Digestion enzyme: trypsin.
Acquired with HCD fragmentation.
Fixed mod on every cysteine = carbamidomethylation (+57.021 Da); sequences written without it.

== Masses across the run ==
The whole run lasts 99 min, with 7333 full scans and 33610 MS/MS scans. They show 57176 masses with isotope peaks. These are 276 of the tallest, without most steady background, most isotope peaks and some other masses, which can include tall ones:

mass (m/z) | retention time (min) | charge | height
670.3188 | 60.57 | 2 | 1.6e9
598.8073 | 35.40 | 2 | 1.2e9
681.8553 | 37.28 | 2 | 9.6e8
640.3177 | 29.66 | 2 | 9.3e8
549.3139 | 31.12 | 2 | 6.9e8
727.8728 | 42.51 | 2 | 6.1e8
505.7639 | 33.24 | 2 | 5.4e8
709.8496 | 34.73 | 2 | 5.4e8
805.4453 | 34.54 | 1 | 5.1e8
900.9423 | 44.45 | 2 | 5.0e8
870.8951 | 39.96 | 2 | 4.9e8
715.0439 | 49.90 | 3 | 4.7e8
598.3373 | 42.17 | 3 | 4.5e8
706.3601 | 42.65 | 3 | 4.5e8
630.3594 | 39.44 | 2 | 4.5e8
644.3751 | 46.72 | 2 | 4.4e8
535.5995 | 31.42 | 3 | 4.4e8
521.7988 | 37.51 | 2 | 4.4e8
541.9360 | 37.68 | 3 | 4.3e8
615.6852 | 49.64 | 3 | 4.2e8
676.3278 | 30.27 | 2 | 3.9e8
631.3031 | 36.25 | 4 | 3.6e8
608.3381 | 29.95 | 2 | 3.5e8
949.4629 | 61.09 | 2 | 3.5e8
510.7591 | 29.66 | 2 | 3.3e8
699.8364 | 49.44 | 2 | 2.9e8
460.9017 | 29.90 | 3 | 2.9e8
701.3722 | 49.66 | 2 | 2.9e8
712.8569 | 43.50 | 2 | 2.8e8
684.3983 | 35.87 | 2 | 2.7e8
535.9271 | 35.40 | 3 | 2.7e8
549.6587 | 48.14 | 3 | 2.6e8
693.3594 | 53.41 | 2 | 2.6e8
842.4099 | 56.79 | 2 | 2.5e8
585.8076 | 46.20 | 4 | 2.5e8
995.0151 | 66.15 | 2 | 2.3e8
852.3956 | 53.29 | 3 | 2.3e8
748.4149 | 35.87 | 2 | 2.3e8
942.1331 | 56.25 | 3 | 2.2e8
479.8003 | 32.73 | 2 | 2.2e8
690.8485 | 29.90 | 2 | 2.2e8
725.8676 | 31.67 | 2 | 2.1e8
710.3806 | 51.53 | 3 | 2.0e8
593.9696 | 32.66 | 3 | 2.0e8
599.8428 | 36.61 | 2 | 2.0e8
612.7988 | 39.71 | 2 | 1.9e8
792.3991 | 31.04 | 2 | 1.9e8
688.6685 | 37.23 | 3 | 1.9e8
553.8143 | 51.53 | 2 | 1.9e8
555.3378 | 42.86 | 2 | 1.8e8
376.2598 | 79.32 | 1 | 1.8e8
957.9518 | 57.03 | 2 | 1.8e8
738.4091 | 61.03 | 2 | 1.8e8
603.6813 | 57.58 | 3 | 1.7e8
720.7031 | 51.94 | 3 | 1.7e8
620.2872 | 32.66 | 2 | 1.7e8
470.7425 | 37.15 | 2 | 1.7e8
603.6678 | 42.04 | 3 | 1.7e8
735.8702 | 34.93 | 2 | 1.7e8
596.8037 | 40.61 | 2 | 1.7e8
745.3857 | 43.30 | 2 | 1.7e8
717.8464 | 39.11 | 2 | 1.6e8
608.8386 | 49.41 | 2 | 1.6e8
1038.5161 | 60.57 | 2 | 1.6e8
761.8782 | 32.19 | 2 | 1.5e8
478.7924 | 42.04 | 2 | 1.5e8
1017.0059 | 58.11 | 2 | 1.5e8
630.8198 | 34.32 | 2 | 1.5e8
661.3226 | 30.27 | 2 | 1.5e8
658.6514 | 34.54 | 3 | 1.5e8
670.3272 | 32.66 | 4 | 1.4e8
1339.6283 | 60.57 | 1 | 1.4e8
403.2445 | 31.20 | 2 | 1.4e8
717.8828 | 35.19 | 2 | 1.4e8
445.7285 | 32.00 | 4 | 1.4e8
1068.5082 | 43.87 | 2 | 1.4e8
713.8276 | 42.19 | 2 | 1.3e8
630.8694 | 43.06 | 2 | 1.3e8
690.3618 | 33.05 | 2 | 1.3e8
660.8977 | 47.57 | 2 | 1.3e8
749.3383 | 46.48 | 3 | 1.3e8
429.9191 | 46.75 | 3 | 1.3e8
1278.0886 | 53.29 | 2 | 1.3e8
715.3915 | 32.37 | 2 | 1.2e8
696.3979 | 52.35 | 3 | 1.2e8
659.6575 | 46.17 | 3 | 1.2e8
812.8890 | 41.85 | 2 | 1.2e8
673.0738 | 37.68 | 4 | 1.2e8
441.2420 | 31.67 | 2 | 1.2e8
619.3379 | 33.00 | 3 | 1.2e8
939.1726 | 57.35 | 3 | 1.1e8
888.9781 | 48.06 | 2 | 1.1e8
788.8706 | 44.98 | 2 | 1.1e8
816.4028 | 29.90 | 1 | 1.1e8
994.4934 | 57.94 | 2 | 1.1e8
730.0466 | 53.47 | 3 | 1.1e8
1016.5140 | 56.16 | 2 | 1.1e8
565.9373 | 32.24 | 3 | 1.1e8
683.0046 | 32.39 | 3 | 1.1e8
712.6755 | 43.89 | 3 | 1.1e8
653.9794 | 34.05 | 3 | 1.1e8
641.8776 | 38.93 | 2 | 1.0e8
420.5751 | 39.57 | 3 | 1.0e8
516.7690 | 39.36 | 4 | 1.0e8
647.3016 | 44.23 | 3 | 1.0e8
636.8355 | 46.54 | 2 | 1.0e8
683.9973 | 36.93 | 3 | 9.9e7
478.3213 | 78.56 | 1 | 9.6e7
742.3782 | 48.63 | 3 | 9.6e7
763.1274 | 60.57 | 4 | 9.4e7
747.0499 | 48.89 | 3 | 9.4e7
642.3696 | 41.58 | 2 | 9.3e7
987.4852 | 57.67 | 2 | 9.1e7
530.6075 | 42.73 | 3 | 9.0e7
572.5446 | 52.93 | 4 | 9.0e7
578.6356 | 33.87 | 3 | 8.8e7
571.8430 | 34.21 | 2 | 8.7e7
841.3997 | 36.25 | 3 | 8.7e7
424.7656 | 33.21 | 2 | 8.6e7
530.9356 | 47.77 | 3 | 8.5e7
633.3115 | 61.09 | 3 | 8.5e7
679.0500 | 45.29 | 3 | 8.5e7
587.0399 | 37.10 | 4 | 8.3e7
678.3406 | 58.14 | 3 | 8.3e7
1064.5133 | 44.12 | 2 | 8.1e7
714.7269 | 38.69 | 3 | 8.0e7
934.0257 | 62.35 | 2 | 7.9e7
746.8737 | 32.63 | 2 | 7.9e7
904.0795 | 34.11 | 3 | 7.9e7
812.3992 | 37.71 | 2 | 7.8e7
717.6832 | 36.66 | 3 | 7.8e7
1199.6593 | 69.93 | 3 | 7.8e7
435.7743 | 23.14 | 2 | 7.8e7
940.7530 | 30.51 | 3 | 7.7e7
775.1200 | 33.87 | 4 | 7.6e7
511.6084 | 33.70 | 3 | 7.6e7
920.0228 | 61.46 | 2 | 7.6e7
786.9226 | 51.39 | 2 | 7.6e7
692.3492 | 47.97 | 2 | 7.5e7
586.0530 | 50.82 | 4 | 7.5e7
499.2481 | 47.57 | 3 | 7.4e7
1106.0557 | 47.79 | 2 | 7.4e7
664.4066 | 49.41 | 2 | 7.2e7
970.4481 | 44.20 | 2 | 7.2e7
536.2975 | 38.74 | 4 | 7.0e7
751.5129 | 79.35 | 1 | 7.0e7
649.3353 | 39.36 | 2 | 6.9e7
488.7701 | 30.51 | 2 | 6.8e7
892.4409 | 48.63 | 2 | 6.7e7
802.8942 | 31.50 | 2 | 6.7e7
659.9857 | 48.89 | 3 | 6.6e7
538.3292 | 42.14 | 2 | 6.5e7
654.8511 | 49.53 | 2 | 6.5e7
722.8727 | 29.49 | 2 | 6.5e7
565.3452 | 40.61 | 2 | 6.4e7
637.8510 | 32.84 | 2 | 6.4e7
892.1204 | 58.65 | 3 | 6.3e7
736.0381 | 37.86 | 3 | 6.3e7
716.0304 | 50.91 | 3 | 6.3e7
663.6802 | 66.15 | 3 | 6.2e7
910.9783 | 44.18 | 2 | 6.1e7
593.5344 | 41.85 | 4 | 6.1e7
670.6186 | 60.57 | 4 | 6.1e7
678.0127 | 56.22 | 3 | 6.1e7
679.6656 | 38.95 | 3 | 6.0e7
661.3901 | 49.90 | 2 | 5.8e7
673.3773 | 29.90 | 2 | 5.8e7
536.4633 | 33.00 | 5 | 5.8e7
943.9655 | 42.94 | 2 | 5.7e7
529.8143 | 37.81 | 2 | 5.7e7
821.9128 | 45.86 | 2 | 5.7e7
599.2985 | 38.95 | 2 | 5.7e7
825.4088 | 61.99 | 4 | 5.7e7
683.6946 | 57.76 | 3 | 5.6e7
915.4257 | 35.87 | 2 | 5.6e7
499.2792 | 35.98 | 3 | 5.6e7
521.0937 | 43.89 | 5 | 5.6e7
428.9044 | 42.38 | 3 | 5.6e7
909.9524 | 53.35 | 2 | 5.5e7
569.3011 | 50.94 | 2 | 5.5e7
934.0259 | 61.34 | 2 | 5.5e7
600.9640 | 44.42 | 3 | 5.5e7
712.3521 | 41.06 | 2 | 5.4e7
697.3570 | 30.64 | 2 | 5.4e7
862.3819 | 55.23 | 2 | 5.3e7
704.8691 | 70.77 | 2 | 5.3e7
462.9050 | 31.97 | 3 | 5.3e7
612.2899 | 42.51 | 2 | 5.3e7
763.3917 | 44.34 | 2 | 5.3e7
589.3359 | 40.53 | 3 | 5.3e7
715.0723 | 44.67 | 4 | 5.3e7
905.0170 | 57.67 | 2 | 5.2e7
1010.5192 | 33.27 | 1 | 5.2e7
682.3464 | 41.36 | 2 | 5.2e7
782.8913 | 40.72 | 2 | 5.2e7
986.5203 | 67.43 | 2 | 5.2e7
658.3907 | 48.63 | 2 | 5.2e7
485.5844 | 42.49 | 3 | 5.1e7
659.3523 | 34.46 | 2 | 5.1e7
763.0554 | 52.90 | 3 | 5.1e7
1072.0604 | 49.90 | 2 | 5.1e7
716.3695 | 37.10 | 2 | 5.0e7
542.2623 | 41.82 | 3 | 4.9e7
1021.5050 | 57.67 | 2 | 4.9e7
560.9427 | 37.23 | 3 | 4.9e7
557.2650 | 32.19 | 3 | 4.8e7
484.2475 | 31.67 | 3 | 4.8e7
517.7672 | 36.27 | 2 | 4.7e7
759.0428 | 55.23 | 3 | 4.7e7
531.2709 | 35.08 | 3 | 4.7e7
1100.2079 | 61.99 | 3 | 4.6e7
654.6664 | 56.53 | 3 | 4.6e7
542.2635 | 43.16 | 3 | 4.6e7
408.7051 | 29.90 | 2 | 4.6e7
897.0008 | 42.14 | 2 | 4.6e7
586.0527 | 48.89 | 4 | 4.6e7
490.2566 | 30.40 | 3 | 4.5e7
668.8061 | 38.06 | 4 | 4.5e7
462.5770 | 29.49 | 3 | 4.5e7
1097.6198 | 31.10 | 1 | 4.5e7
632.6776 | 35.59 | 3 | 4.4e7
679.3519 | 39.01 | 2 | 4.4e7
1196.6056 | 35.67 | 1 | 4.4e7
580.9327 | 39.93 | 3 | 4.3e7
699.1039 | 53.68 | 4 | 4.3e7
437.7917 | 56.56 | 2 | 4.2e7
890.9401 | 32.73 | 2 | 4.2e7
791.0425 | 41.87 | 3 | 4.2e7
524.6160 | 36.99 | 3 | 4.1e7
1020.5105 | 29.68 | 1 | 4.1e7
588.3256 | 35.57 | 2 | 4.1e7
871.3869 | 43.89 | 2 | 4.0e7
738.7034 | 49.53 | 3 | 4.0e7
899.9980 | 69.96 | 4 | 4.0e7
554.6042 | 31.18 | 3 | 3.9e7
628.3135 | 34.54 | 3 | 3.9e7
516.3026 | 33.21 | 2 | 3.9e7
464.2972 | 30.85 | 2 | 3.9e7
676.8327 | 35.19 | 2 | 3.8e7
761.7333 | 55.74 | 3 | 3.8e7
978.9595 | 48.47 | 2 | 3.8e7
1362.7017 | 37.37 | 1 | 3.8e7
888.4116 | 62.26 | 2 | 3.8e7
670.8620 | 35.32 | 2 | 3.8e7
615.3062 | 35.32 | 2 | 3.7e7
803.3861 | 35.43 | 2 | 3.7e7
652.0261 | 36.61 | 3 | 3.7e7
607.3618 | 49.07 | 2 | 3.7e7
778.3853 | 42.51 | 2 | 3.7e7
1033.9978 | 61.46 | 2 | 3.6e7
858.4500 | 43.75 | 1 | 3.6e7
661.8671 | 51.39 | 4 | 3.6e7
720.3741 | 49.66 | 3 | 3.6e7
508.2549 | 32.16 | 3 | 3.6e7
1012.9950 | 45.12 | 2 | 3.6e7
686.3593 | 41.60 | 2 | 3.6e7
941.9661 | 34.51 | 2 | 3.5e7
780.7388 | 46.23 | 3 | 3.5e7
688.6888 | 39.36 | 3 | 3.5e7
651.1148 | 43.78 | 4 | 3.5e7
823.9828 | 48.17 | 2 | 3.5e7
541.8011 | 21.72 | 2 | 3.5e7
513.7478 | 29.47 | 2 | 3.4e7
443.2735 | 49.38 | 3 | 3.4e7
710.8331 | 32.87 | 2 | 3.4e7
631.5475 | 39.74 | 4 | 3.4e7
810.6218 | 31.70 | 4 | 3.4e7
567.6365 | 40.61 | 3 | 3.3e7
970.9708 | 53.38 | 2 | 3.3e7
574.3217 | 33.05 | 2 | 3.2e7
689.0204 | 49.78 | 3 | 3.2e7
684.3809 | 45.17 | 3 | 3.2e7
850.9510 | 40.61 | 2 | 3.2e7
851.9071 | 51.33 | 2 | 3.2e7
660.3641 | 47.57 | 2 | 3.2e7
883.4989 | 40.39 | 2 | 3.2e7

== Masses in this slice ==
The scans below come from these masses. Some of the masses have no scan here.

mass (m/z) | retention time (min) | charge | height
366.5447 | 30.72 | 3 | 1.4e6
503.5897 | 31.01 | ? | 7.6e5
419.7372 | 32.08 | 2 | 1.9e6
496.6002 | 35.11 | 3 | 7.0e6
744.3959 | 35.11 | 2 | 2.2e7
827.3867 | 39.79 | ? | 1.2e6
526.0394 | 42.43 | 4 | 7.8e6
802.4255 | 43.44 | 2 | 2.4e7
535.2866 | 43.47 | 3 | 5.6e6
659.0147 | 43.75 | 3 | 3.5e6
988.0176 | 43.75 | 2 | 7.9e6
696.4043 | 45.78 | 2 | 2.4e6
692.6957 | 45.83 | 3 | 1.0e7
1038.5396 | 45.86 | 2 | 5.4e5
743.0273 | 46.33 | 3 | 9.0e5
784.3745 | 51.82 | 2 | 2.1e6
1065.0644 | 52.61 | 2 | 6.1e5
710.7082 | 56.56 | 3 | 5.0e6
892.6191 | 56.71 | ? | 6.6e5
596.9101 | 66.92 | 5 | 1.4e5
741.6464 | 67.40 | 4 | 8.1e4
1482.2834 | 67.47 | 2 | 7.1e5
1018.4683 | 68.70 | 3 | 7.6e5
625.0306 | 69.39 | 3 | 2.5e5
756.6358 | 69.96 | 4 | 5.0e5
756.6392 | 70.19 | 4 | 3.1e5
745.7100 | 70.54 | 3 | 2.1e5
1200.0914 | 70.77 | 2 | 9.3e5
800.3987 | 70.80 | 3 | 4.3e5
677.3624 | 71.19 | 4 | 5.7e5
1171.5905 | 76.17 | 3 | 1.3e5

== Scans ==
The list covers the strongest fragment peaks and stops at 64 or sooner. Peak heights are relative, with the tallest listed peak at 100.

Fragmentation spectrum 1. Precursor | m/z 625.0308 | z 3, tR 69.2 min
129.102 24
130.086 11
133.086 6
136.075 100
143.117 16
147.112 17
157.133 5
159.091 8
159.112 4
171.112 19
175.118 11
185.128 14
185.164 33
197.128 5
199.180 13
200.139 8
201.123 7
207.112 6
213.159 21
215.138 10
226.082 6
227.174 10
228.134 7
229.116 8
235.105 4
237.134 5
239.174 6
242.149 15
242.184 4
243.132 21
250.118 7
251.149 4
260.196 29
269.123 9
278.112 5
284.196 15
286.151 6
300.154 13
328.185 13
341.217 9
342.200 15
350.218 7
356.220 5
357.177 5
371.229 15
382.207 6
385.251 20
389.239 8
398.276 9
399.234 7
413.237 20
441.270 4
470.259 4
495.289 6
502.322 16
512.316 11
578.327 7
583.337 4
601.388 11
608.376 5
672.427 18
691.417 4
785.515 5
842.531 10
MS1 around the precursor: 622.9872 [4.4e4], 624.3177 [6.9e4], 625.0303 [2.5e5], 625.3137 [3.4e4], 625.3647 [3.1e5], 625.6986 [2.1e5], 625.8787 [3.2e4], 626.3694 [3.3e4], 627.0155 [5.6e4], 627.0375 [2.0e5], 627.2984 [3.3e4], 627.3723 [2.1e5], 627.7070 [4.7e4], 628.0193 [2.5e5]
Best match: LLK[Carbamyl]NIENYGLAVLEIK (probable)
Matched peaks: 136.075 (imm. Y), 260.196 (y(2)), 129.102 (y(1)-H2O), 413.237 (int AVLE), 672.427 (y(6)), 147.112 (y(1)), 502.322 (y(4)), 342.200 (int VLE), 284.196 (int LAV), 371.229 (y(3)-H2O), 242.149 (int GLA), 199.180 (a(2)), 601.388 (y(5)), 130.086 (y(1)-NH3), 512.316 (b(4)), 227.174 (b(2)), 842.531 (y(8)), 341.217 (int GLAV), 398.276 (b(3)), 389.239 (y(3)), 399.234 (int LK[Carbamyl]N), 495.289 (b(4)-NH3), 608.376 (b(5)-NH3), 356.220 (int LEI), 357.177 (int NIE), 785.515 (y(7)), 242.184 (y(2)-H2O)

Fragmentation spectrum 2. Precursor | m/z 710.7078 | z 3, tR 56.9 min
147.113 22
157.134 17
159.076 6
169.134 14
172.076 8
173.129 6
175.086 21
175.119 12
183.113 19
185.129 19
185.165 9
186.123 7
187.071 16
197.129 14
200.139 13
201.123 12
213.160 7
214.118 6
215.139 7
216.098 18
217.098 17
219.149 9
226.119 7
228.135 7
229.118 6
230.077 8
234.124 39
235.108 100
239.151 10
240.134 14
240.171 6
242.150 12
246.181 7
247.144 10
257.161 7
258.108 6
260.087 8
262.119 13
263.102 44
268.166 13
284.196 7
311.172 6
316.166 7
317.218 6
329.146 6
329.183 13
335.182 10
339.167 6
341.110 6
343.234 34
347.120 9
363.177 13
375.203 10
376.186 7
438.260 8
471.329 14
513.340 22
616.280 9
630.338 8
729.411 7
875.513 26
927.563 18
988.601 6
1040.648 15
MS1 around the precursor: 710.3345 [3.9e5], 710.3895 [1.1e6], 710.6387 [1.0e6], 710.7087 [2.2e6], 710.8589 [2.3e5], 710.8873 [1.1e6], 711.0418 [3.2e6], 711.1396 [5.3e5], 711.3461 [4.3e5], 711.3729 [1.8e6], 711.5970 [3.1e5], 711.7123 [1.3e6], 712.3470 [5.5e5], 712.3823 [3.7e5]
Best match: N[Deamidated]FLAGEEDNVISQIQKPVK (favoured) / NFLAGEEDN[Deamidated]VISQIQKPVK (outside chance)
Matched peaks under the best match: 235.108 (a(2)), 263.102 (b(2)), 343.234 (y(3)), 147.113 (y(1)), 927.563 (y(8)), 1040.648 (y(9)), 471.329 (y(4)), 329.183 (int ISQ), 242.150 (int LAG), 246.181 (y(2)), 376.186 (b(3)), 258.108 (int AGE), 311.172 (int ISQ-H2O), 329.146 (int DNV)

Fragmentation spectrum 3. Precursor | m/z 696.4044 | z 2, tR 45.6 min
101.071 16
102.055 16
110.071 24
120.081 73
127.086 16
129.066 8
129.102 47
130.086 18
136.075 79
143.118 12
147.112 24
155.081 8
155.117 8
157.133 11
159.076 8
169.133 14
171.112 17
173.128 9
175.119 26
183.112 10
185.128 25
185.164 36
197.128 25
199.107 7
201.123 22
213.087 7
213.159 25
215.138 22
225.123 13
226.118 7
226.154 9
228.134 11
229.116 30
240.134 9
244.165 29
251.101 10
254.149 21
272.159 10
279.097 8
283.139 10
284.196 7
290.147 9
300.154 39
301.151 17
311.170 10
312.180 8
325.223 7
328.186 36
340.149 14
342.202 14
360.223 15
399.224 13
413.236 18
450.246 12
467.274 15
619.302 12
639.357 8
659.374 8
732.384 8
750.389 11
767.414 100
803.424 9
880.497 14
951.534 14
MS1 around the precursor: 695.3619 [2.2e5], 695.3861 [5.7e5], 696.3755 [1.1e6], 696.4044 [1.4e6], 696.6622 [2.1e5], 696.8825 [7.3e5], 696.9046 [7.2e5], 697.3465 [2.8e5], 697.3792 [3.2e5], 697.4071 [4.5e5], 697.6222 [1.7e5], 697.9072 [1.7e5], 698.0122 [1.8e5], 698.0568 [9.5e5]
Best match: VLDLAIPVNRPGQ (uncertain) / VLDLALPVNRPGQ (uncertain)
Matched peaks under the best match: 767.414 (y(7)), 300.154 (int DLA), 185.164 (a(2)), 328.186 (b(3)), 213.159 (b(2)), 413.236 (int LDLA), 301.151 (y(3)), 101.071 (imm. Q), 467.274 (int PVNR), 951.534 (y(9)), 342.202 (int LDL), 880.497 (y(8)), 750.389 (y(7)-NH3), 311.170 (int PVN), 283.139 (y(3)-H2O), 129.066 (y(1)-H2O)

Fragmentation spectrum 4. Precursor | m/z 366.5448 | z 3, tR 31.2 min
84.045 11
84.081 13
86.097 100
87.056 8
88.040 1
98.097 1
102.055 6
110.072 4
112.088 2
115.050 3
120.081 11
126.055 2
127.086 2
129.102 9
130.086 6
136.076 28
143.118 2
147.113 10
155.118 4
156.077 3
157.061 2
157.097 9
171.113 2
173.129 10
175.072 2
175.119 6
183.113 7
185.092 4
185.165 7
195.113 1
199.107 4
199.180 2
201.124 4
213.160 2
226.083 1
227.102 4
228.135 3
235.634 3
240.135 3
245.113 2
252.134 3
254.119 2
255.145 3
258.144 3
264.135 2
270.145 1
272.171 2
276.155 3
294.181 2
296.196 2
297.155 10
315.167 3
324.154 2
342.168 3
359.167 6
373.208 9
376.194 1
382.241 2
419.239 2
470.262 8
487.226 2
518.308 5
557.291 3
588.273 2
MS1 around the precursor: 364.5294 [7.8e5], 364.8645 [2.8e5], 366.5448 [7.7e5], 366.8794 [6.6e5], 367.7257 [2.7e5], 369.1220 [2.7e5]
Best match: GGLSIISPPEK (secure)
Matched peaks: 86.097 (imm. L/I), 84.081 (imm. K-NH3), 84.045 (imm. E-H2O), 147.113 (y(1)), 297.155 (b(4)-H2O), 173.129 (int LS-CO), 373.208 (y(3)), 129.102 (y(1)-H2O), 157.097 (int SP-CO), 87.056 (a(2)), 470.262 (y(4)), 183.113 (int LS-H2O), 102.055 (imm. E), 130.086 (y(1)-NH3), 201.124 (int LS), 199.107 (int PE-CO), 185.092 (int SP), 227.102 (int PE), 228.135 (b(3)), 258.144 (y(2)-H2O), 557.291 (y(5)), 315.167 (b(4)), 115.050 (b(2)), 276.155 (y(2)), 235.634 (y(4)++), 143.118 (int GL-CO), 324.154 (int PPE), 171.113 (int GL), 270.145 (y(5)-H2O++), 195.113 (int PP)

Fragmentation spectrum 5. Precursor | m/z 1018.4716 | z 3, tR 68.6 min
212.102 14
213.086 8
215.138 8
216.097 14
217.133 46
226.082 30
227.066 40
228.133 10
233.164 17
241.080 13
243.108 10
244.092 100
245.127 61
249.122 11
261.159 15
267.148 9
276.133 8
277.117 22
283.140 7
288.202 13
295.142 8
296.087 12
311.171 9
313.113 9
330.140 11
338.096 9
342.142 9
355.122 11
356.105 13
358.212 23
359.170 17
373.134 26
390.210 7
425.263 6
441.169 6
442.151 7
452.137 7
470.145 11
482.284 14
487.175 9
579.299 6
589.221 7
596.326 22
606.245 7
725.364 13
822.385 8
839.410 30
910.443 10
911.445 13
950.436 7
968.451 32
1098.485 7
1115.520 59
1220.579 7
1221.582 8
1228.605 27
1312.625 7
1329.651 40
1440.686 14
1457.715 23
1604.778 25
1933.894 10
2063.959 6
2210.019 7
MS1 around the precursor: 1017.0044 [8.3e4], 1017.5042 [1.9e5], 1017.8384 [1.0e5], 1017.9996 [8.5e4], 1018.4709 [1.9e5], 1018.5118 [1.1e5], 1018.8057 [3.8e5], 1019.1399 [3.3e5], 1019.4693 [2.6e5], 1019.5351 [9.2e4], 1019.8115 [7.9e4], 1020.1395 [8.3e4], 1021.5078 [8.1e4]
Best match: DQENPFIFESNQFQTLFENENGHIR (secure)
Matched peaks: 244.092 (b(2)), 245.127 (int PF), 1115.520 (y(9)), 217.133 (int PF-CO), 227.066 (b(2)-NH3), 1329.651 (y(11)), 968.451 (y(8)), 226.082 (b(2)-H2O), 839.410 (y(7)), 1228.605 (y(10)), 373.134 (b(3)), 1604.778 (y(13)), 1457.715 (y(12)), 358.212 (int PFI), 277.117 (int FE), 596.326 (y(5)), 359.170 (int NPF), 233.164 (int FI-CO), 261.159 (int FI), 1440.686 (y(12)-NH3), 212.102 (int NP), 216.097 (a(2)), 482.284 (y(4)), 356.105 (b(3)-NH3), 725.364 (y(6)), 288.202 (y(2)), 330.140 (int SNQ), 355.122 (b(3)-H2O), 249.122 (int FE-CO), 1933.894 (y(16)), 243.108 (int NQ), 487.175 (b(4)), 822.385 (y(7)-NH3), 276.133 (int QF), 215.138 (int TL), 2210.019 (y(18)), 1098.485 (y(9)-NH3), 1312.625 (y(11)-NH3), 950.436 (y(8)-H2O), 579.299 (y(5)-NH3), 425.263 (y(3))

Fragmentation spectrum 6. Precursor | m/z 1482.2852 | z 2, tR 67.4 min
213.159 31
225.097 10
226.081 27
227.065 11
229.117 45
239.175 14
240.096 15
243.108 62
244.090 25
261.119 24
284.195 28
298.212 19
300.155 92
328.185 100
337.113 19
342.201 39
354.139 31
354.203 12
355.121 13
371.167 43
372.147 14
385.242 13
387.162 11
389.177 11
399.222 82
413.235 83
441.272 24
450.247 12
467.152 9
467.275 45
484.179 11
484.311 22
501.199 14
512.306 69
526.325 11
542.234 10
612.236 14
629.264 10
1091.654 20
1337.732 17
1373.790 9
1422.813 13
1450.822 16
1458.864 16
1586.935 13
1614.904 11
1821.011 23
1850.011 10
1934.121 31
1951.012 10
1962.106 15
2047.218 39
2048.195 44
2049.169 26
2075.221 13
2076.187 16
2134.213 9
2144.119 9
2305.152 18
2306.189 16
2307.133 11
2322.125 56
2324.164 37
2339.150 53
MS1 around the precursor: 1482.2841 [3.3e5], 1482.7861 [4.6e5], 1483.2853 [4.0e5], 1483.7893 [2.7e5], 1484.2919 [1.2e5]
Best match: VLDLAIPVNRPGQLQSFLLSGNQNQQN (probable)
Matched peaks: 328.185 (b(3)), 300.155 (int DLA), 413.235 (int LDLA), 512.306 (b(5)), 243.108 (y(2)-H2O), 371.167 (y(3)-H2O), 342.201 (int LDL), 1934.121 (a(18)), 213.159 (b(2)), 244.090 (y(2)-NH3), 261.119 (y(2)), 441.272 (b(4)), 484.311 (a(5)), 1091.654 (b(10)), 298.212 (int LAI), 1962.106 (b(18)), 372.147 (y(3)-NH3), 387.162 (int SGNQ), 389.177 (y(3)), 1373.790 (b(13))

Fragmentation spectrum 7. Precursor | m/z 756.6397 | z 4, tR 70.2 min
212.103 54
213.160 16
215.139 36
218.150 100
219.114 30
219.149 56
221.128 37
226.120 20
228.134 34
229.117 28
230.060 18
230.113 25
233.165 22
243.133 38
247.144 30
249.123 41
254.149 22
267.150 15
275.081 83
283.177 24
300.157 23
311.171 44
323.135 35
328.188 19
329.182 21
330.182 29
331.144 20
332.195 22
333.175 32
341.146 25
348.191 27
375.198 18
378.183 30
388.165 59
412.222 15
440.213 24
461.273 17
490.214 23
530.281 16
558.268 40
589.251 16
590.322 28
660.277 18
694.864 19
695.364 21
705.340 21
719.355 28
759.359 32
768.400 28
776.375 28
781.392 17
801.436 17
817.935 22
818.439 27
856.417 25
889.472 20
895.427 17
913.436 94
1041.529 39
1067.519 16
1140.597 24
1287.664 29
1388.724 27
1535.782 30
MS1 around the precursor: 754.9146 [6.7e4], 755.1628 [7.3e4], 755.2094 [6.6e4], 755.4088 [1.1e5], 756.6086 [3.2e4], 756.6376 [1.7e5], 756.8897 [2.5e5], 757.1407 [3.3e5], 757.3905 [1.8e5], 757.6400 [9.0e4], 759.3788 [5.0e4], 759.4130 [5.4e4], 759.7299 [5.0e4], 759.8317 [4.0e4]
Best match: no peptide assigned

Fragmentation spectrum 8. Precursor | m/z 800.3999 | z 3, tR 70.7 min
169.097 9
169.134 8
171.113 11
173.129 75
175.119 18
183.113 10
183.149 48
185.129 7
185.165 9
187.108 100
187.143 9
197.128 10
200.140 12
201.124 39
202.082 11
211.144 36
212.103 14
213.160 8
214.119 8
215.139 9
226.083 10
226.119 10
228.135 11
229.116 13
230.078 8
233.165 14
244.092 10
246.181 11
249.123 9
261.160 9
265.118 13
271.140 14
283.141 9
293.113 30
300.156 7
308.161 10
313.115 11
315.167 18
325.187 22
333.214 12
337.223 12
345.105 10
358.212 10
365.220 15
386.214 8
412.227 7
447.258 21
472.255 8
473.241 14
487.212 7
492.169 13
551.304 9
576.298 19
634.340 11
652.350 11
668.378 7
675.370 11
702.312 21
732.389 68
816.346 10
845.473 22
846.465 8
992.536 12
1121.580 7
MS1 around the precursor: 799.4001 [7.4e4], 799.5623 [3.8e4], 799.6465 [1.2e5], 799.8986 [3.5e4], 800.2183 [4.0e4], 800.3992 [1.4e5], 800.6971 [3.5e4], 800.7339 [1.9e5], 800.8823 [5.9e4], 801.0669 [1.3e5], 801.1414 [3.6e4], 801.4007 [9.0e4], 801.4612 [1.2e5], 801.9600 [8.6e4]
Best match: SINPIFDNDVYEFLGVENSVK (secure)
Matched peaks: 173.129 (a(2)), 732.389 (y(7)), 201.124 (b(2)), 845.473 (y(8)), 325.187 (int INP), 447.258 (y(4)), 702.312 (int PIFDND), 576.298 (y(5)), 315.167 (b(3)), 473.241 (int PIFD), 492.169 (int FDND), 992.536 (y(9)), 333.214 (y(3)), 675.370 (y(6)), 246.181 (y(2)), 358.212 (int PIF), 183.113 (b(2)-H2O), 345.105 (int DND), 472.255 (int NPIF), 1121.580 (y(10))

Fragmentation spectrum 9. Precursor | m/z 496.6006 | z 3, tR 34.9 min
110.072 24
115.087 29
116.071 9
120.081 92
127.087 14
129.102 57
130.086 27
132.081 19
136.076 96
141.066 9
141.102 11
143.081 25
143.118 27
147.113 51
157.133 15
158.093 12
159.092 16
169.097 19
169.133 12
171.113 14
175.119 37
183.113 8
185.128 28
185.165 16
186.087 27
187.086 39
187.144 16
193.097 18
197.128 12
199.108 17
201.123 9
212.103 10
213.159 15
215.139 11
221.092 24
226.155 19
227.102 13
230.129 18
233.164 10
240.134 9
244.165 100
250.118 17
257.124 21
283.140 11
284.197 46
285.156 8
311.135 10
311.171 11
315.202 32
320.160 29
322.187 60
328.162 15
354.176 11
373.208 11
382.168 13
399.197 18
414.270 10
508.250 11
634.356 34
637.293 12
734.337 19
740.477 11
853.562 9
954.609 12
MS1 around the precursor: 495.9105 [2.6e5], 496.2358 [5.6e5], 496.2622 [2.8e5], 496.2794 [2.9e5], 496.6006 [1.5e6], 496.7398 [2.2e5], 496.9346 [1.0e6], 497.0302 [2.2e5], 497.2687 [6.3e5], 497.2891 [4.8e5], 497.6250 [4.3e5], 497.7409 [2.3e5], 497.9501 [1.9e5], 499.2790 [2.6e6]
Best match: AAANAVEGAVGYVAPK (secure)
Matched peaks: 244.165 (y(2)), 136.076 (imm. Y), 129.102 (y(1)-H2O), 147.113 (y(1)), 634.356 (y(6)), 315.202 (y(3)), 115.087 (a(2)), 320.160 (int VGY), 130.086 (y(1)-NH3), 143.081 (b(2)), 257.124 (int AAN), 226.155 (y(2)-H2O), 399.197 (b(5)), 328.162 (b(4)), 382.168 (b(5)-NH3), 414.270 (y(4)), 311.135 (b(4)-NH3), 285.156 (int NAV)

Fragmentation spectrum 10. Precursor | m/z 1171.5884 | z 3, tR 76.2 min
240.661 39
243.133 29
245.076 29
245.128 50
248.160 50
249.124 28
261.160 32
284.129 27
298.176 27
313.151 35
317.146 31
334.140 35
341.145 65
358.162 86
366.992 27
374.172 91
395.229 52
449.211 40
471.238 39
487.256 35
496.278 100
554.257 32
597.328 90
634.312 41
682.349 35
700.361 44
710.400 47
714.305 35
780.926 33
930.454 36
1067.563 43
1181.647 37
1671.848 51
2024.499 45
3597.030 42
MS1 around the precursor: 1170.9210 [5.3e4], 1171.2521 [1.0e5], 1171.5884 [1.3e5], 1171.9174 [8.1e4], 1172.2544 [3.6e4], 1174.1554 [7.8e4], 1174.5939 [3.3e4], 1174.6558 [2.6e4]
Best match: TGTGPASKPNEPFELFADVDASVLDELLTTFTK at M+2 (probable)
Matched peaks: 496.278 (y(4)), 374.172 (int EPF), 597.328 (y(5)), 358.162 (int LDE), 341.145 (int PNE), 395.229 (y(3)), 248.160 (y(2)), 710.400 (y(6)), 700.361 (b(8)), 1067.563 (y(9)), 634.312 (b(13)-NH3++), 930.454 (b(18)++), 334.140 (int FAD), 313.151 (int GTGP), 682.349 (b(8)-H2O), 487.256 (int PFEL), 554.257 (b(7)-H2O), 317.146 (b(4))

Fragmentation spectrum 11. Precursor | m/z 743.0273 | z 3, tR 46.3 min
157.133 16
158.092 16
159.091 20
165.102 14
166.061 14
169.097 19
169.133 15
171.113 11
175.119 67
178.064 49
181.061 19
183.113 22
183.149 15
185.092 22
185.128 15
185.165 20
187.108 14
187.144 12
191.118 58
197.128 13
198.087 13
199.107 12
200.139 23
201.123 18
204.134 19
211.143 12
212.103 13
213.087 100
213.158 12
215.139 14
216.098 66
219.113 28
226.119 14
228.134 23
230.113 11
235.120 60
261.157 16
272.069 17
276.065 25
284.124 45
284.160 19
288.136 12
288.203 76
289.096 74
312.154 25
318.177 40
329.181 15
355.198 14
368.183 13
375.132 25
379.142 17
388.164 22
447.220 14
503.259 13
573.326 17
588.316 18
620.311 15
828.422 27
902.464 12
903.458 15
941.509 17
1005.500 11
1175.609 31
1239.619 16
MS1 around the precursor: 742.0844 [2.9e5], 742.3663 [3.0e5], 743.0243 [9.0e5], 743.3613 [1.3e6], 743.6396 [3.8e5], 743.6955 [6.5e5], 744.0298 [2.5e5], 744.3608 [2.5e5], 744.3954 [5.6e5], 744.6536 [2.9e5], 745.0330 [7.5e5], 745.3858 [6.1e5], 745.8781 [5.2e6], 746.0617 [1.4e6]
Best match: AFCQVAPDVPHLANM[Oxidation]LEGGGK (probable)
Matched peaks: 191.118 (a(2)), 318.177 (y(4)), 219.113 (b(2)), 828.422 (y(9)-CH4SO), 204.134 (y(2)), 588.316 (y(12)-CH4SO++), 379.142 (b(3)), 941.509 (y(10)-CH4SO), 261.157 (y(3)), 1239.619 (y(12)), 620.311 (y(12)++), 447.220 (y(5)), 187.108 (y(2)-NH3), 503.259 (y(10)++), 1005.500 (y(10))

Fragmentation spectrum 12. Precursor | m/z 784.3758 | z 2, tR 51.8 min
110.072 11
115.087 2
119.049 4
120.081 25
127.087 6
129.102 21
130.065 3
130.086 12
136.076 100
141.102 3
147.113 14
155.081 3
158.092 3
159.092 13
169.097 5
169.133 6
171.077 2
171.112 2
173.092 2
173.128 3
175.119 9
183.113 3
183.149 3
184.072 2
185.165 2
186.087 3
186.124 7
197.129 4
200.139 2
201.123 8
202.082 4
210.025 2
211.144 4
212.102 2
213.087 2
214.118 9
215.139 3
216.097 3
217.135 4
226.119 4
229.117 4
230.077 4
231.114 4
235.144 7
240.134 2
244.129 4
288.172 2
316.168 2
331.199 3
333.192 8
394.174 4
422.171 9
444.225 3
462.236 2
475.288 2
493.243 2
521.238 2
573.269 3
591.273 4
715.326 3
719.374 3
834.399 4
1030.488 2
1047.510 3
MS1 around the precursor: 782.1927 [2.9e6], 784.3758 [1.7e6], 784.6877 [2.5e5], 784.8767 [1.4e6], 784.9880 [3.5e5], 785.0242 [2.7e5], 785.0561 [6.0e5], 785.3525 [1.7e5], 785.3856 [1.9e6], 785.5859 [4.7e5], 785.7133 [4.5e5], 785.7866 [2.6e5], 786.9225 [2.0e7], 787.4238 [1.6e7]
Best match: [Gln->pyro-Glu]-QFYVNVDKEEWK (secure)
Matched peaks: 136.076 (imm. Y), 120.081 (imm. F), 129.102 (y(1)-H2O), 147.113 (y(1)), 159.092 (imm. W), 130.086 (y(1)-NH3), 214.118 (int VN), 422.171 (b(3)), 333.192 (y(2)), 186.124 (int VN-CO), 244.129 (int DK), 231.114 (a(2)), 834.399 (y(6)), 591.273 (y(4)), 394.174 (a(3)), 1047.510 (y(8)), 444.225 (y(3)-H2O), 719.374 (y(5)), 573.269 (y(4)-H2O), 493.243 (a(4)), 521.238 (b(4)), 316.168 (y(2)-NH3), 462.236 (y(3)), 1030.488 (y(8)-NH3)

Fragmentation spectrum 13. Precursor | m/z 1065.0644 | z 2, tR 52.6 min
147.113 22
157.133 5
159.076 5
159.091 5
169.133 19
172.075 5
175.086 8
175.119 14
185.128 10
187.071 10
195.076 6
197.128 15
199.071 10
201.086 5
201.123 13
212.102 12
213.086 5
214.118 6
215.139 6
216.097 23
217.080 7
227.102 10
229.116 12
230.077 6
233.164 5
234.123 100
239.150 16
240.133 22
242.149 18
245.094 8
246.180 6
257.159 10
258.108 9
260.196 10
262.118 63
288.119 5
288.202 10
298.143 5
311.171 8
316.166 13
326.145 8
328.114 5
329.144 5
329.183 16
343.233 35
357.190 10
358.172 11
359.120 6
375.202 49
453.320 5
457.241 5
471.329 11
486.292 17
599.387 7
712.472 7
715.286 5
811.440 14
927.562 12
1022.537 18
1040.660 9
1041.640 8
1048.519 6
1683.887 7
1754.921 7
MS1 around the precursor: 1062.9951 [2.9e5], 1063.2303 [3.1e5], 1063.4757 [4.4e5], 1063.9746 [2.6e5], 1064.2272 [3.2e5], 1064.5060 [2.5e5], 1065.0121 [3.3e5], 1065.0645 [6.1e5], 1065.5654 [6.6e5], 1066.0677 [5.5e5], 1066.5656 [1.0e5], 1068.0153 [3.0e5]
Best match: NFLAGEEDNVISQIQKPVK (secure)
Matched peaks: 234.123 (a(2)), 262.118 (b(2)), 375.202 (b(3)), 343.233 (y(3)), 216.097 (int SQ), 147.113 (y(1)), 169.133 (int PV-CO), 242.149 (int QI), 329.183 (int ISQ), 197.128 (int PV), 201.123 (int IS), 927.562 (y(8)), 471.329 (y(4)), 358.172 (b(3)-NH3), 257.159 (int QK), 357.190 (b(3)-H2O), 187.071 (int GE), 185.128 (int LA), 258.108 (int AGE), 311.171 (int ISQ-H2O), 245.094 (b(2)-NH3), 1683.887 (y(15)), 599.387 (y(5)), 1754.921 (y(16)), 712.472 (y(6)), 214.118 (int NV), 230.077 (int DN), 246.180 (y(2)), 359.120 (int EDN), 457.241 (int SQIQ), 159.076 (int GE-CO), 329.144 (int DNV), 157.133 (int LA-CO), 453.320 (y(4)-H2O)

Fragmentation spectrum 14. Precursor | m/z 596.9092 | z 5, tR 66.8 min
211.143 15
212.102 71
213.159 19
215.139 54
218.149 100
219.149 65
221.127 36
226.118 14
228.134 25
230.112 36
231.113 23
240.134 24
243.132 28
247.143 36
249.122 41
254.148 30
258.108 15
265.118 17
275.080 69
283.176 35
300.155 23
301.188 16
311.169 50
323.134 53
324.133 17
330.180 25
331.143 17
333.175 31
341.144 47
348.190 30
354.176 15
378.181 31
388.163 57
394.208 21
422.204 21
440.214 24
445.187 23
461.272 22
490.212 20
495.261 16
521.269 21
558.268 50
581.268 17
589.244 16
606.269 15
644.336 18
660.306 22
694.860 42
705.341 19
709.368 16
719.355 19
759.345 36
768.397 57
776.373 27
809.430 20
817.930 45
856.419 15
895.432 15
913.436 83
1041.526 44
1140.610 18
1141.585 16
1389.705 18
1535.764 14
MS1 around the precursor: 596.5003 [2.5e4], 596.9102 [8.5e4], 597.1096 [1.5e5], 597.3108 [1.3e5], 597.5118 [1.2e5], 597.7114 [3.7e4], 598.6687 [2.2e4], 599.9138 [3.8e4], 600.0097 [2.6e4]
Best match: AVCNLFALEGATVVFTFVKGHEEKDAK (secure)
Matched peaks: 218.149 (y(2)), 913.436 (y(8)), 212.102 (int GAT-H2O), 768.397 (y(13)++), 388.163 (int CNL), 558.268 (b(5)), 817.930 (y(14)++), 1041.526 (y(9)), 694.860 (y(12)++), 230.112 (int GAT), 759.345 (b(7)-NH3), 333.175 (y(3)), 348.190 (int VFT), 776.373 (b(7)), 330.180 (int VFT-H2O), 445.187 (b(4)), 300.155 (int LEG), 461.272 (y(4)), 521.269 (y(9)++), 719.355 (y(6)), 705.341 (b(6)), 644.336 (y(11)++), 1140.610 (y(10)), 331.143 (b(3)), 495.261 (int VFTF), 895.432 (y(8)-H2O), 258.108 (int EGA), 856.419 (y(7))

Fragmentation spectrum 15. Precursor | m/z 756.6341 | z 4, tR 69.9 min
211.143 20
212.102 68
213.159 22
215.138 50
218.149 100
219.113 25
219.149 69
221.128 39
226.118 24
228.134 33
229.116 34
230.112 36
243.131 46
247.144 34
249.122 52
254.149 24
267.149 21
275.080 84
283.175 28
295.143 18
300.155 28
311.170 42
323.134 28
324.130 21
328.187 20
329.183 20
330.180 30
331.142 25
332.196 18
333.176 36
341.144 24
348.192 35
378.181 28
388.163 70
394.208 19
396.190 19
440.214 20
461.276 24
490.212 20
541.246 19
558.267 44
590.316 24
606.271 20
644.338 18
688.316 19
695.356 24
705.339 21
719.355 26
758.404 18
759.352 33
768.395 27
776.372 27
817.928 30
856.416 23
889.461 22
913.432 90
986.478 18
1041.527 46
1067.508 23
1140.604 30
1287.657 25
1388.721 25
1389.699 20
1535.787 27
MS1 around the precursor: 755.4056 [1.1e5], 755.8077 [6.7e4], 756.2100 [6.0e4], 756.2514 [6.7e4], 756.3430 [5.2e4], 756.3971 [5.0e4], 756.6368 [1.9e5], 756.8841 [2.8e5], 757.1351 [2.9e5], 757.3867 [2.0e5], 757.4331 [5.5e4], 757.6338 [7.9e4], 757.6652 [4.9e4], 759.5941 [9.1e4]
Best match: no reliable match

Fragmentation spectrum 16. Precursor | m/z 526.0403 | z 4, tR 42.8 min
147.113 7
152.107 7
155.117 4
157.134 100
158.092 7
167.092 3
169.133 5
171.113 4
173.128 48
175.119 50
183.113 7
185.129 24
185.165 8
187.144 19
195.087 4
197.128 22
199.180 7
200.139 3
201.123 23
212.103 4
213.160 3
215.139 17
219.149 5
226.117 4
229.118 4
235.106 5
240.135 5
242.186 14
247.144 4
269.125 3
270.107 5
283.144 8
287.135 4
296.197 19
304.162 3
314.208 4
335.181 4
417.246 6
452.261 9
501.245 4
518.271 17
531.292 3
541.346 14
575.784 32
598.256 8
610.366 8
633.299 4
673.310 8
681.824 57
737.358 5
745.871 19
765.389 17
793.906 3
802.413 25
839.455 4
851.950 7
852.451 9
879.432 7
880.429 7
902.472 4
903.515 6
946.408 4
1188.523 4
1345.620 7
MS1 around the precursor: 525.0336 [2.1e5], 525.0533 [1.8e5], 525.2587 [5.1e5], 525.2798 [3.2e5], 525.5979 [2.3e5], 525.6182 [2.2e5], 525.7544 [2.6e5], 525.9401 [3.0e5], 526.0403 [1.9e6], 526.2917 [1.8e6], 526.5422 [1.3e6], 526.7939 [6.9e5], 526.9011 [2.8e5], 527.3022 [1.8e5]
Best match: AILTVLKPDDRNSFNLER (secure)
Matched peaks: 157.134 (a(2)), 681.824 (y(11)++), 175.119 (y(1)), 173.128 (int TV-CO), 575.784 (y(9)++), 802.413 (y(13)++), 185.129 (b(2)), 201.123 (int TV), 197.128 (int LT-H2O), 296.197 (int LTV-H2O), 745.871 (y(12)++), 187.144 (int LT-CO), 765.389 (y(6)), 215.139 (int LT), 518.271 (y(8)++), 242.186 (int LK), 852.451 (y(14)++ 13C), 185.165 (int VL-CO), 598.256 (int PDDRN), 673.310 (y(11)-NH3++), 851.950 (y(14)++), 1345.620 (y(11)-NH3), 158.092 (y(1)-NH3), 880.429 (y(7) 13C), 183.113 (int TV-H2O), 879.432 (y(7)), 417.246 (y(3)), 737.358 (y(12)-NH3++), 235.106 (int SF), 902.472 (y(15)++), 314.208 (int LTV), 633.299 (y(10)++), 287.135 (y(2)-NH3), 304.162 (y(2)), 213.160 (int VL), 793.906 (y(13)-NH3++), 531.292 (y(4))

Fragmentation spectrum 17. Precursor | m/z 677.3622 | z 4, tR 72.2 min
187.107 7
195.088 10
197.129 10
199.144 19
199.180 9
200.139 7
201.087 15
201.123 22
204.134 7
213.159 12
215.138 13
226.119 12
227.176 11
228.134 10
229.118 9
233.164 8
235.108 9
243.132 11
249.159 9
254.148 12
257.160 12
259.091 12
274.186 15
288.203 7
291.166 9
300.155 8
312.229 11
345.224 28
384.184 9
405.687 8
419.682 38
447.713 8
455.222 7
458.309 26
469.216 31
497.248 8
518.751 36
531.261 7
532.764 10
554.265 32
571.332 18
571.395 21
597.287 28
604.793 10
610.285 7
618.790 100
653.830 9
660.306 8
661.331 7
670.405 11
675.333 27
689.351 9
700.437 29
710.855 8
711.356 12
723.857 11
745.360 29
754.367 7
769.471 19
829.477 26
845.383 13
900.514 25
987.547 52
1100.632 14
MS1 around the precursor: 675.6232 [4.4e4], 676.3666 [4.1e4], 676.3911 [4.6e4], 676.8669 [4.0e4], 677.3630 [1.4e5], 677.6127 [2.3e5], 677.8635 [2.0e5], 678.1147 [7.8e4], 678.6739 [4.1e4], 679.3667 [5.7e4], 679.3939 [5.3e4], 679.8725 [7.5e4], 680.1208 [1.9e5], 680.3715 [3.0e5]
Best match: HGGK[Carbamyl]DYHVVAEIASVLSAEELLAVR (favoured) / [Carbamyl]-HGGKDYHVVAEIASVLSAEELLAVR (outside chance)
Matched peaks under the best match: 618.790 (b(11)++), 987.547 (y(9)), 419.682 (b(7)++), 518.751 (b(9)++), 554.265 (b(10)++), 469.216 (b(8)++), 700.437 (y(6)), 745.360 (b(14)-H2O++), 345.224 (y(3)), 675.333 (b(12)++), 458.309 (y(4)), 829.477 (y(7)), 900.514 (y(8)), 201.123 (int LS), 571.395 (y(5)), 199.144 (int VV), 201.087 (int AE), 274.186 (y(2)), 1100.632 (y(10)), 215.138 (int EI-CO), 213.159 (int VL), 711.356 (b(13)++ 13C), 259.091 (int EE), 257.160 (y(2)-NH3), 243.132 (int EI), 227.176 (int LL), 195.088 (b(2)), 199.180 (int LL-CO), 710.855 (b(13)++), 300.155 (int VAE), 187.107 (int SV), 754.367 (b(14)++)

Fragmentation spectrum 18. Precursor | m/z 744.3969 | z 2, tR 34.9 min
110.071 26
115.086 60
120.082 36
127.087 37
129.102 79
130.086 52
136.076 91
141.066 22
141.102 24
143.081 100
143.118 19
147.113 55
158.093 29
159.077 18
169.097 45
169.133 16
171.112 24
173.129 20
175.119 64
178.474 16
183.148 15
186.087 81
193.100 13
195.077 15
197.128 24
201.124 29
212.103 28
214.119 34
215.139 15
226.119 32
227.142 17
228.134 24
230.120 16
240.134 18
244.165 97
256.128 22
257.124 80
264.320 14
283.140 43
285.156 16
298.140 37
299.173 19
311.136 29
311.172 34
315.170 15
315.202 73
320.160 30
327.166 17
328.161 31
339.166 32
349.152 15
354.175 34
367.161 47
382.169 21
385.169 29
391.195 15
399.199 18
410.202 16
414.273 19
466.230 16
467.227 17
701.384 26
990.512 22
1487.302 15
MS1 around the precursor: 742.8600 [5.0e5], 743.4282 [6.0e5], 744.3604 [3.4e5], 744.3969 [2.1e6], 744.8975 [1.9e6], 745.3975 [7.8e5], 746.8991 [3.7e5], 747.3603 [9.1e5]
Same neutral mass as scan 9, at another charge and at about the same time. Recurring here: scan 9's b(2), b(4), b(5), y(1), y(2), y(3) and y(4).
Best match: AAANAVEGAVGYVAPK (secure)
Matched peaks: 143.081 (b(2)), 244.165 (y(2)), 136.076 (imm. Y), 257.124 (int AAN), 129.102 (y(1)-H2O), 315.202 (y(3)), 115.086 (a(2)), 147.113 (y(1)), 130.086 (y(1)-NH3), 214.119 (b(3)), 328.161 (b(4)), 320.160 (int VGY), 311.136 (b(4)-NH3), 228.134 (int GAV), 382.169 (b(5)-NH3), 414.273 (y(4)), 399.199 (b(5)), 227.142 (y(2)-NH3), 285.156 (int NAV), 391.195 (int AVGY)

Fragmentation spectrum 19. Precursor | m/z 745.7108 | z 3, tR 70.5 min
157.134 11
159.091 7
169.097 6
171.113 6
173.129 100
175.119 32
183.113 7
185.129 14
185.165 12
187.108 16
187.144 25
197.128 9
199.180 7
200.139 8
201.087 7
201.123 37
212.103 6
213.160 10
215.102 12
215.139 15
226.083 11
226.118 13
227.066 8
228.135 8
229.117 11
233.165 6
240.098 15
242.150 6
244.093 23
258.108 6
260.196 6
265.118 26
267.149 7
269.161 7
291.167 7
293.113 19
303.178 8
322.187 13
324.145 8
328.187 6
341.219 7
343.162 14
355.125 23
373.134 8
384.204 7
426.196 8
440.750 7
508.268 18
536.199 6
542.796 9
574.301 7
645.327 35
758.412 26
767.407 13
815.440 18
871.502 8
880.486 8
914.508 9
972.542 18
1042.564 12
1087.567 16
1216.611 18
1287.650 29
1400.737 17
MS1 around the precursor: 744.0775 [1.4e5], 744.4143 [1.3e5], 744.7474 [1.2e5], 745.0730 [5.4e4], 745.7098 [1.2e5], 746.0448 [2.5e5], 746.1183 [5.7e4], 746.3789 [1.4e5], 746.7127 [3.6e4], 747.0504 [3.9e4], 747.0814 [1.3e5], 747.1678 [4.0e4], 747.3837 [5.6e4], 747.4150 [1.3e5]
Best match: SLYEQDVLAEDTILHWFR (secure)
Matched peaks: 173.129 (a(2)), 201.123 (b(2)), 645.327 (y(4)), 175.119 (y(1)), 1287.650 (y(10)), 265.118 (int YE-CO), 758.412 (y(5)), 187.144 (int TI-CO), 244.093 (int QD), 355.125 (int EQD-H2O), 293.113 (int YE), 972.542 (y(7)), 1216.611 (y(9)), 508.268 (y(3)), 1400.737 (y(11)), 187.108 (int DV-CO), 1087.567 (y(8)), 240.098 (int EQ-H2O), 215.139 (int TI), 185.129 (int LA), 343.162 (int QDV), 322.187 (y(2)), 215.102 (int DV), 185.165 (int VL-CO), 157.134 (int LA-CO), 213.160 (int VL), 197.128 (int TI-H2O), 871.502 (y(6)), 373.134 (int EQD), 324.145 (int HW), 201.087 (int AE), 159.091 (imm. W), 183.113 (b(2)-H2O), 328.187 (int DVL), 258.108 (int EQ), 536.199 (int YEQD)

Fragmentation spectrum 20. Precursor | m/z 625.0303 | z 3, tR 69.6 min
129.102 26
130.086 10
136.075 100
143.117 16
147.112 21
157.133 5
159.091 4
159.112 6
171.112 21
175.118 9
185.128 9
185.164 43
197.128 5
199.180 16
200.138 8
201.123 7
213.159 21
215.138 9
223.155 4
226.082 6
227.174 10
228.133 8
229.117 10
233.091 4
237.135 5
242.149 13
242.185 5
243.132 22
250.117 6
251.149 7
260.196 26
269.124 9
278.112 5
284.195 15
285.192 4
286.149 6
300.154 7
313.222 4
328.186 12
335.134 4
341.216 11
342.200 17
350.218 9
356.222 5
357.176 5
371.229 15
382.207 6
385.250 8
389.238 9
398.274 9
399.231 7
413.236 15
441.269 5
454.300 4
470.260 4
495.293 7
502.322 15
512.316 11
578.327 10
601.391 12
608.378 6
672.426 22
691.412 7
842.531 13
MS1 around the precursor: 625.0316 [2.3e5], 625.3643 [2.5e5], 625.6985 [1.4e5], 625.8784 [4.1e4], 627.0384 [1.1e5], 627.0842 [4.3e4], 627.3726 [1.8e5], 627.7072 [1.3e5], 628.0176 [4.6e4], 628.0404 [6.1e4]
Same precursor as scan 1 and at about the same time. Recurring here: that scan's b(4), y(1), y(2), y(3), y(4), y(5), y(6) and y(8).
Best match: LLK[Carbamyl]NIENYGLAVLEIK (probable)
Matched peaks: 136.075 (imm. Y), 260.196 (y(2)), 129.102 (y(1)-H2O), 672.426 (y(6)), 147.112 (y(1)), 342.200 (int VLE), 199.180 (a(2)), 502.322 (y(4)), 413.236 (int AVLE), 284.195 (int LAV), 371.229 (y(3)-H2O), 242.149 (int GLA), 842.531 (y(8)), 601.391 (y(5)), 512.316 (b(4)), 341.216 (int GLAV), 130.086 (y(1)-NH3), 227.174 (b(2)), 398.274 (b(3)), 389.238 (y(3)), 495.293 (b(4)-NH3), 399.231 (int LK[Carbamyl]N), 608.378 (b(5)-NH3), 242.185 (y(2)-H2O), 357.176 (int NIE), 335.134 (int NYG)

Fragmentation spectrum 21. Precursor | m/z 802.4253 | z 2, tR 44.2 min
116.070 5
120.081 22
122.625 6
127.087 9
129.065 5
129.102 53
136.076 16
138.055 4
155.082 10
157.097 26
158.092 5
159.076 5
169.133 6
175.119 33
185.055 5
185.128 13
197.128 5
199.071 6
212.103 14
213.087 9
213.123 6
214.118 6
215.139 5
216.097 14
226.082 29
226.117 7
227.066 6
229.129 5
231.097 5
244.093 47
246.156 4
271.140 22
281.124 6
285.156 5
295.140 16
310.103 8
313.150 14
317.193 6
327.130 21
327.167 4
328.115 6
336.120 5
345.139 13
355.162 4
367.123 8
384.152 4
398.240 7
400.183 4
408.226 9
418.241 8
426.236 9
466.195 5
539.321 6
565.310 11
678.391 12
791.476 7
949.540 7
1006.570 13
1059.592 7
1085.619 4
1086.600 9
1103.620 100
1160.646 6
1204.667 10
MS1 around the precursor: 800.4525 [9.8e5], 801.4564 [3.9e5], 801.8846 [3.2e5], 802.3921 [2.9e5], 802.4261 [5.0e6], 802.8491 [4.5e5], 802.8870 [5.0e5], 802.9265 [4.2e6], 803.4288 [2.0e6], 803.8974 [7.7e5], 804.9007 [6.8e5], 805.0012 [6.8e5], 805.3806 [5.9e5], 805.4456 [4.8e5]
Best match: GVNETPGGTILFTAAR (secure)
Matched peaks: 1103.620 (y(11)), 129.102 (a(2)), 244.093 (int NE), 175.119 (y(1)), 226.082 (int NE-H2O), 157.097 (b(2)), 120.081 (imm. F), 271.140 (b(3)), 327.130 (int NET-H2O), 216.097 (int GGT), 313.150 (int TPGG), 212.103 (int PGG), 1006.570 (y(10)), 345.139 (int NET), 678.391 (y(6)), 565.310 (y(5)), 155.082 (int PG), 1204.667 (y(12)), 426.236 (int PGGTI), 127.087 (int PG-CO), 213.087 (int ET-H2O), 1086.600 (y(11)-NH3), 418.241 (y(4)), 949.540 (y(9)), 791.476 (y(7)), 317.193 (y(3)), 214.118 (int VN), 539.321 (int PGGTIL), 158.092 (y(1)-NH3), 215.139 (int TI), 197.128 (int TI-H2O), 229.129 (y(2)-NH3), 159.076 (int GT), 231.097 (int ET), 1085.619 (y(11)-H2O), 246.156 (y(2)), 400.183 (b(4))

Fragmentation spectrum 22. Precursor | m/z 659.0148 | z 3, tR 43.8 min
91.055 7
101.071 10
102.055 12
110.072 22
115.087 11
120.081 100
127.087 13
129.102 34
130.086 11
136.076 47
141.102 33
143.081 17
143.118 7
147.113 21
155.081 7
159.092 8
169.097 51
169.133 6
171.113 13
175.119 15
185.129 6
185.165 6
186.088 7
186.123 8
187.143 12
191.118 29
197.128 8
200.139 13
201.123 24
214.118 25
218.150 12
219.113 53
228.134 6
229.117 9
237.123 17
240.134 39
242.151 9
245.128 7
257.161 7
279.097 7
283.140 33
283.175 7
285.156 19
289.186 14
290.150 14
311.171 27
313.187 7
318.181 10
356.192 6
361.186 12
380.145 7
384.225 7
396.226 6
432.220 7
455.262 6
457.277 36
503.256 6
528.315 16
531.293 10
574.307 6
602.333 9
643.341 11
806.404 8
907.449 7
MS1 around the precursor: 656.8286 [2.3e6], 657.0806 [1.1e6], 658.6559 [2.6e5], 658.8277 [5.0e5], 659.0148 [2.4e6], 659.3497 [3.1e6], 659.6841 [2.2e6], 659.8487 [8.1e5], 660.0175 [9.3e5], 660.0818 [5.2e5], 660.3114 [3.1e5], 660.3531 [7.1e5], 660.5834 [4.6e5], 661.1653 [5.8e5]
Best match: FAVAAAAAPANITYDAPAAAK (secure)
Matched peaks: 120.081 (imm. F), 219.113 (b(2)), 169.097 (int AP), 136.076 (imm. Y), 240.134 (int AAP), 457.277 (y(5)), 129.102 (y(1)-H2O), 141.102 (int AP-CO), 283.140 (int PAN), 191.118 (a(2)), 311.171 (int AAAP), 214.118 (int AAA), 201.123 (y(2)-NH3), 147.113 (y(1)), 285.156 (int AAAA), 143.081 (int AA), 528.315 (y(6)), 289.186 (y(3)), 171.113 (int AV), 200.139 (y(2)-H2O), 218.150 (y(2)), 130.086 (y(1)-NH3), 643.341 (y(7)), 115.087 (int AA-CO), 318.181 (b(3)), 531.293 (b(6)), 242.151 (int AVA), 602.333 (b(7)), 806.404 (y(8)), 380.145 (int TYD), 143.118 (int AV-CO), 313.187 (int AVAA), 907.449 (y(9)), 186.088 (int AN), 279.097 (int YD), 396.226 (int PANI), 228.134 (int NI)

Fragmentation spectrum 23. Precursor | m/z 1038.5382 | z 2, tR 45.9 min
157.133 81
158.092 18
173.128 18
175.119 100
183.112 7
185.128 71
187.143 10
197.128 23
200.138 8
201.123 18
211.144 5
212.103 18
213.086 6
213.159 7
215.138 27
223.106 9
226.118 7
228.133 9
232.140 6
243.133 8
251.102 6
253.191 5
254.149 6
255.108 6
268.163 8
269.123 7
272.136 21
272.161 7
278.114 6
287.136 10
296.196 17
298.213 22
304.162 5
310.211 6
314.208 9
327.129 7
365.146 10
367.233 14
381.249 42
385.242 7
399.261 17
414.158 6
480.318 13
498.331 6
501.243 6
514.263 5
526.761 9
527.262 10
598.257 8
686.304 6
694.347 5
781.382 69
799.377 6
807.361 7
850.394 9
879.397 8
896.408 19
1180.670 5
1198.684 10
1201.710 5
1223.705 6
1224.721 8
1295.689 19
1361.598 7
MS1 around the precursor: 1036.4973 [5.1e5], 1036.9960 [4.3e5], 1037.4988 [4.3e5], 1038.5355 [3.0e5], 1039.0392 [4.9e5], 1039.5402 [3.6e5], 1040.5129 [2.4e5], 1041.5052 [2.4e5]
Best match: AILTVLSPNDRNSYDLER (probable)
Matched peaks: 175.119 (y(1)), 157.133 (a(2)), 185.128 (b(2)), 381.249 (b(4)-H2O), 215.138 (int LT), 197.128 (int LT-H2O), 298.213 (b(3)), 272.136 (int DR), 896.408 (y(7)), 158.092 (y(1)-NH3), 212.103 (int PN), 173.128 (int TV-CO), 201.123 (int TV), 296.196 (int LTV-H2O), 399.261 (b(4)), 480.318 (b(5)-H2O), 187.143 (int LT-CO), 365.146 (int NSY), 287.136 (y(2)-NH3), 223.106 (int SY-CO), 314.208 (int LTV), 243.133 (int LE), 213.159 (int VL), 1361.598 (y(11)-NH3), 183.112 (int TV-H2O), 327.129 (int PND), 498.331 (b(5)), 251.102 (int SY), 514.263 (y(4)-H2O), 1180.670 (b(11)), 304.162 (y(2))

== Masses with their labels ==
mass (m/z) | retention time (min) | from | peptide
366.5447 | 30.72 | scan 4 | GGLSIISPPEK
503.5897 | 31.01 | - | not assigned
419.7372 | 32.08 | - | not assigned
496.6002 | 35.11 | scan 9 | AAANAVEGAVGYVAPK
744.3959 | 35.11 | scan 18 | AAANAVEGAVGYVAPK
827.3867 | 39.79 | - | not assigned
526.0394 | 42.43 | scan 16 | AILTVLKPDDRNSFNLER
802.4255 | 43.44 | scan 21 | GVNETPGGTILFTAAR
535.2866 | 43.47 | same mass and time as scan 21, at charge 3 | GVNETPGGTILFTAAR
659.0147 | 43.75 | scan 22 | FAVAAAAAPANITYDAPAAAK
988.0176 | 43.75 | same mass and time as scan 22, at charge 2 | FAVAAAAAPANITYDAPAAAK
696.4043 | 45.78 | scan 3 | VLDLAIPVNRPGQ (I or L uncertain)
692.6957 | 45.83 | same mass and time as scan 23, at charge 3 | AILTVLSPNDRNSYDLER
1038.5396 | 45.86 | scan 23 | AILTVLSPNDRNSYDLER
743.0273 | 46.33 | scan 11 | AFCQVAPDVPHLANM[Oxidation]LEGGGK
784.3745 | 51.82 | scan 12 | [Gln->pyro-Glu]-QFYVNVDKEEWK
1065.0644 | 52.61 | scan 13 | NFLAGEEDNVISQIQKPVK
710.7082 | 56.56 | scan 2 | N[Deamidated]FLAGEEDNVISQIQKPVK (site uncertain)
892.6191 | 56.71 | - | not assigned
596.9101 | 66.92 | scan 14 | AVCNLFALEGATVVFTFVKGHEEKDAK
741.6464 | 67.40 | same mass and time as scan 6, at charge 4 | VLDLAIPVNRPGQLQSFLLSGNQNQQN
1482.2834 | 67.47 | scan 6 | VLDLAIPVNRPGQLQSFLLSGNQNQQN
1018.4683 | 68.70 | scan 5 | DQENPFIFESNQFQTLFENENGHIR
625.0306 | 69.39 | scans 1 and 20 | LLK[Carbamyl]NIENYGLAVLEIK
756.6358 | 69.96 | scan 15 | not assigned
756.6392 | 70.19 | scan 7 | not assigned
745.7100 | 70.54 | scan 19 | SLYEQDVLAEDTILHWFR
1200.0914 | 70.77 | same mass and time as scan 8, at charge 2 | SINPIFDNDVYEFLGVENSVK
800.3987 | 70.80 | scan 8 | SINPIFDNDVYEFLGVENSVK
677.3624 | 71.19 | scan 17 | HGGK[Carbamyl]DYHVVAEIASVLSAEELLAVR (uncertain)
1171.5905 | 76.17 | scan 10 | TGTGPASKPNEPFELFADVDASVLDELLTTFTK at M+2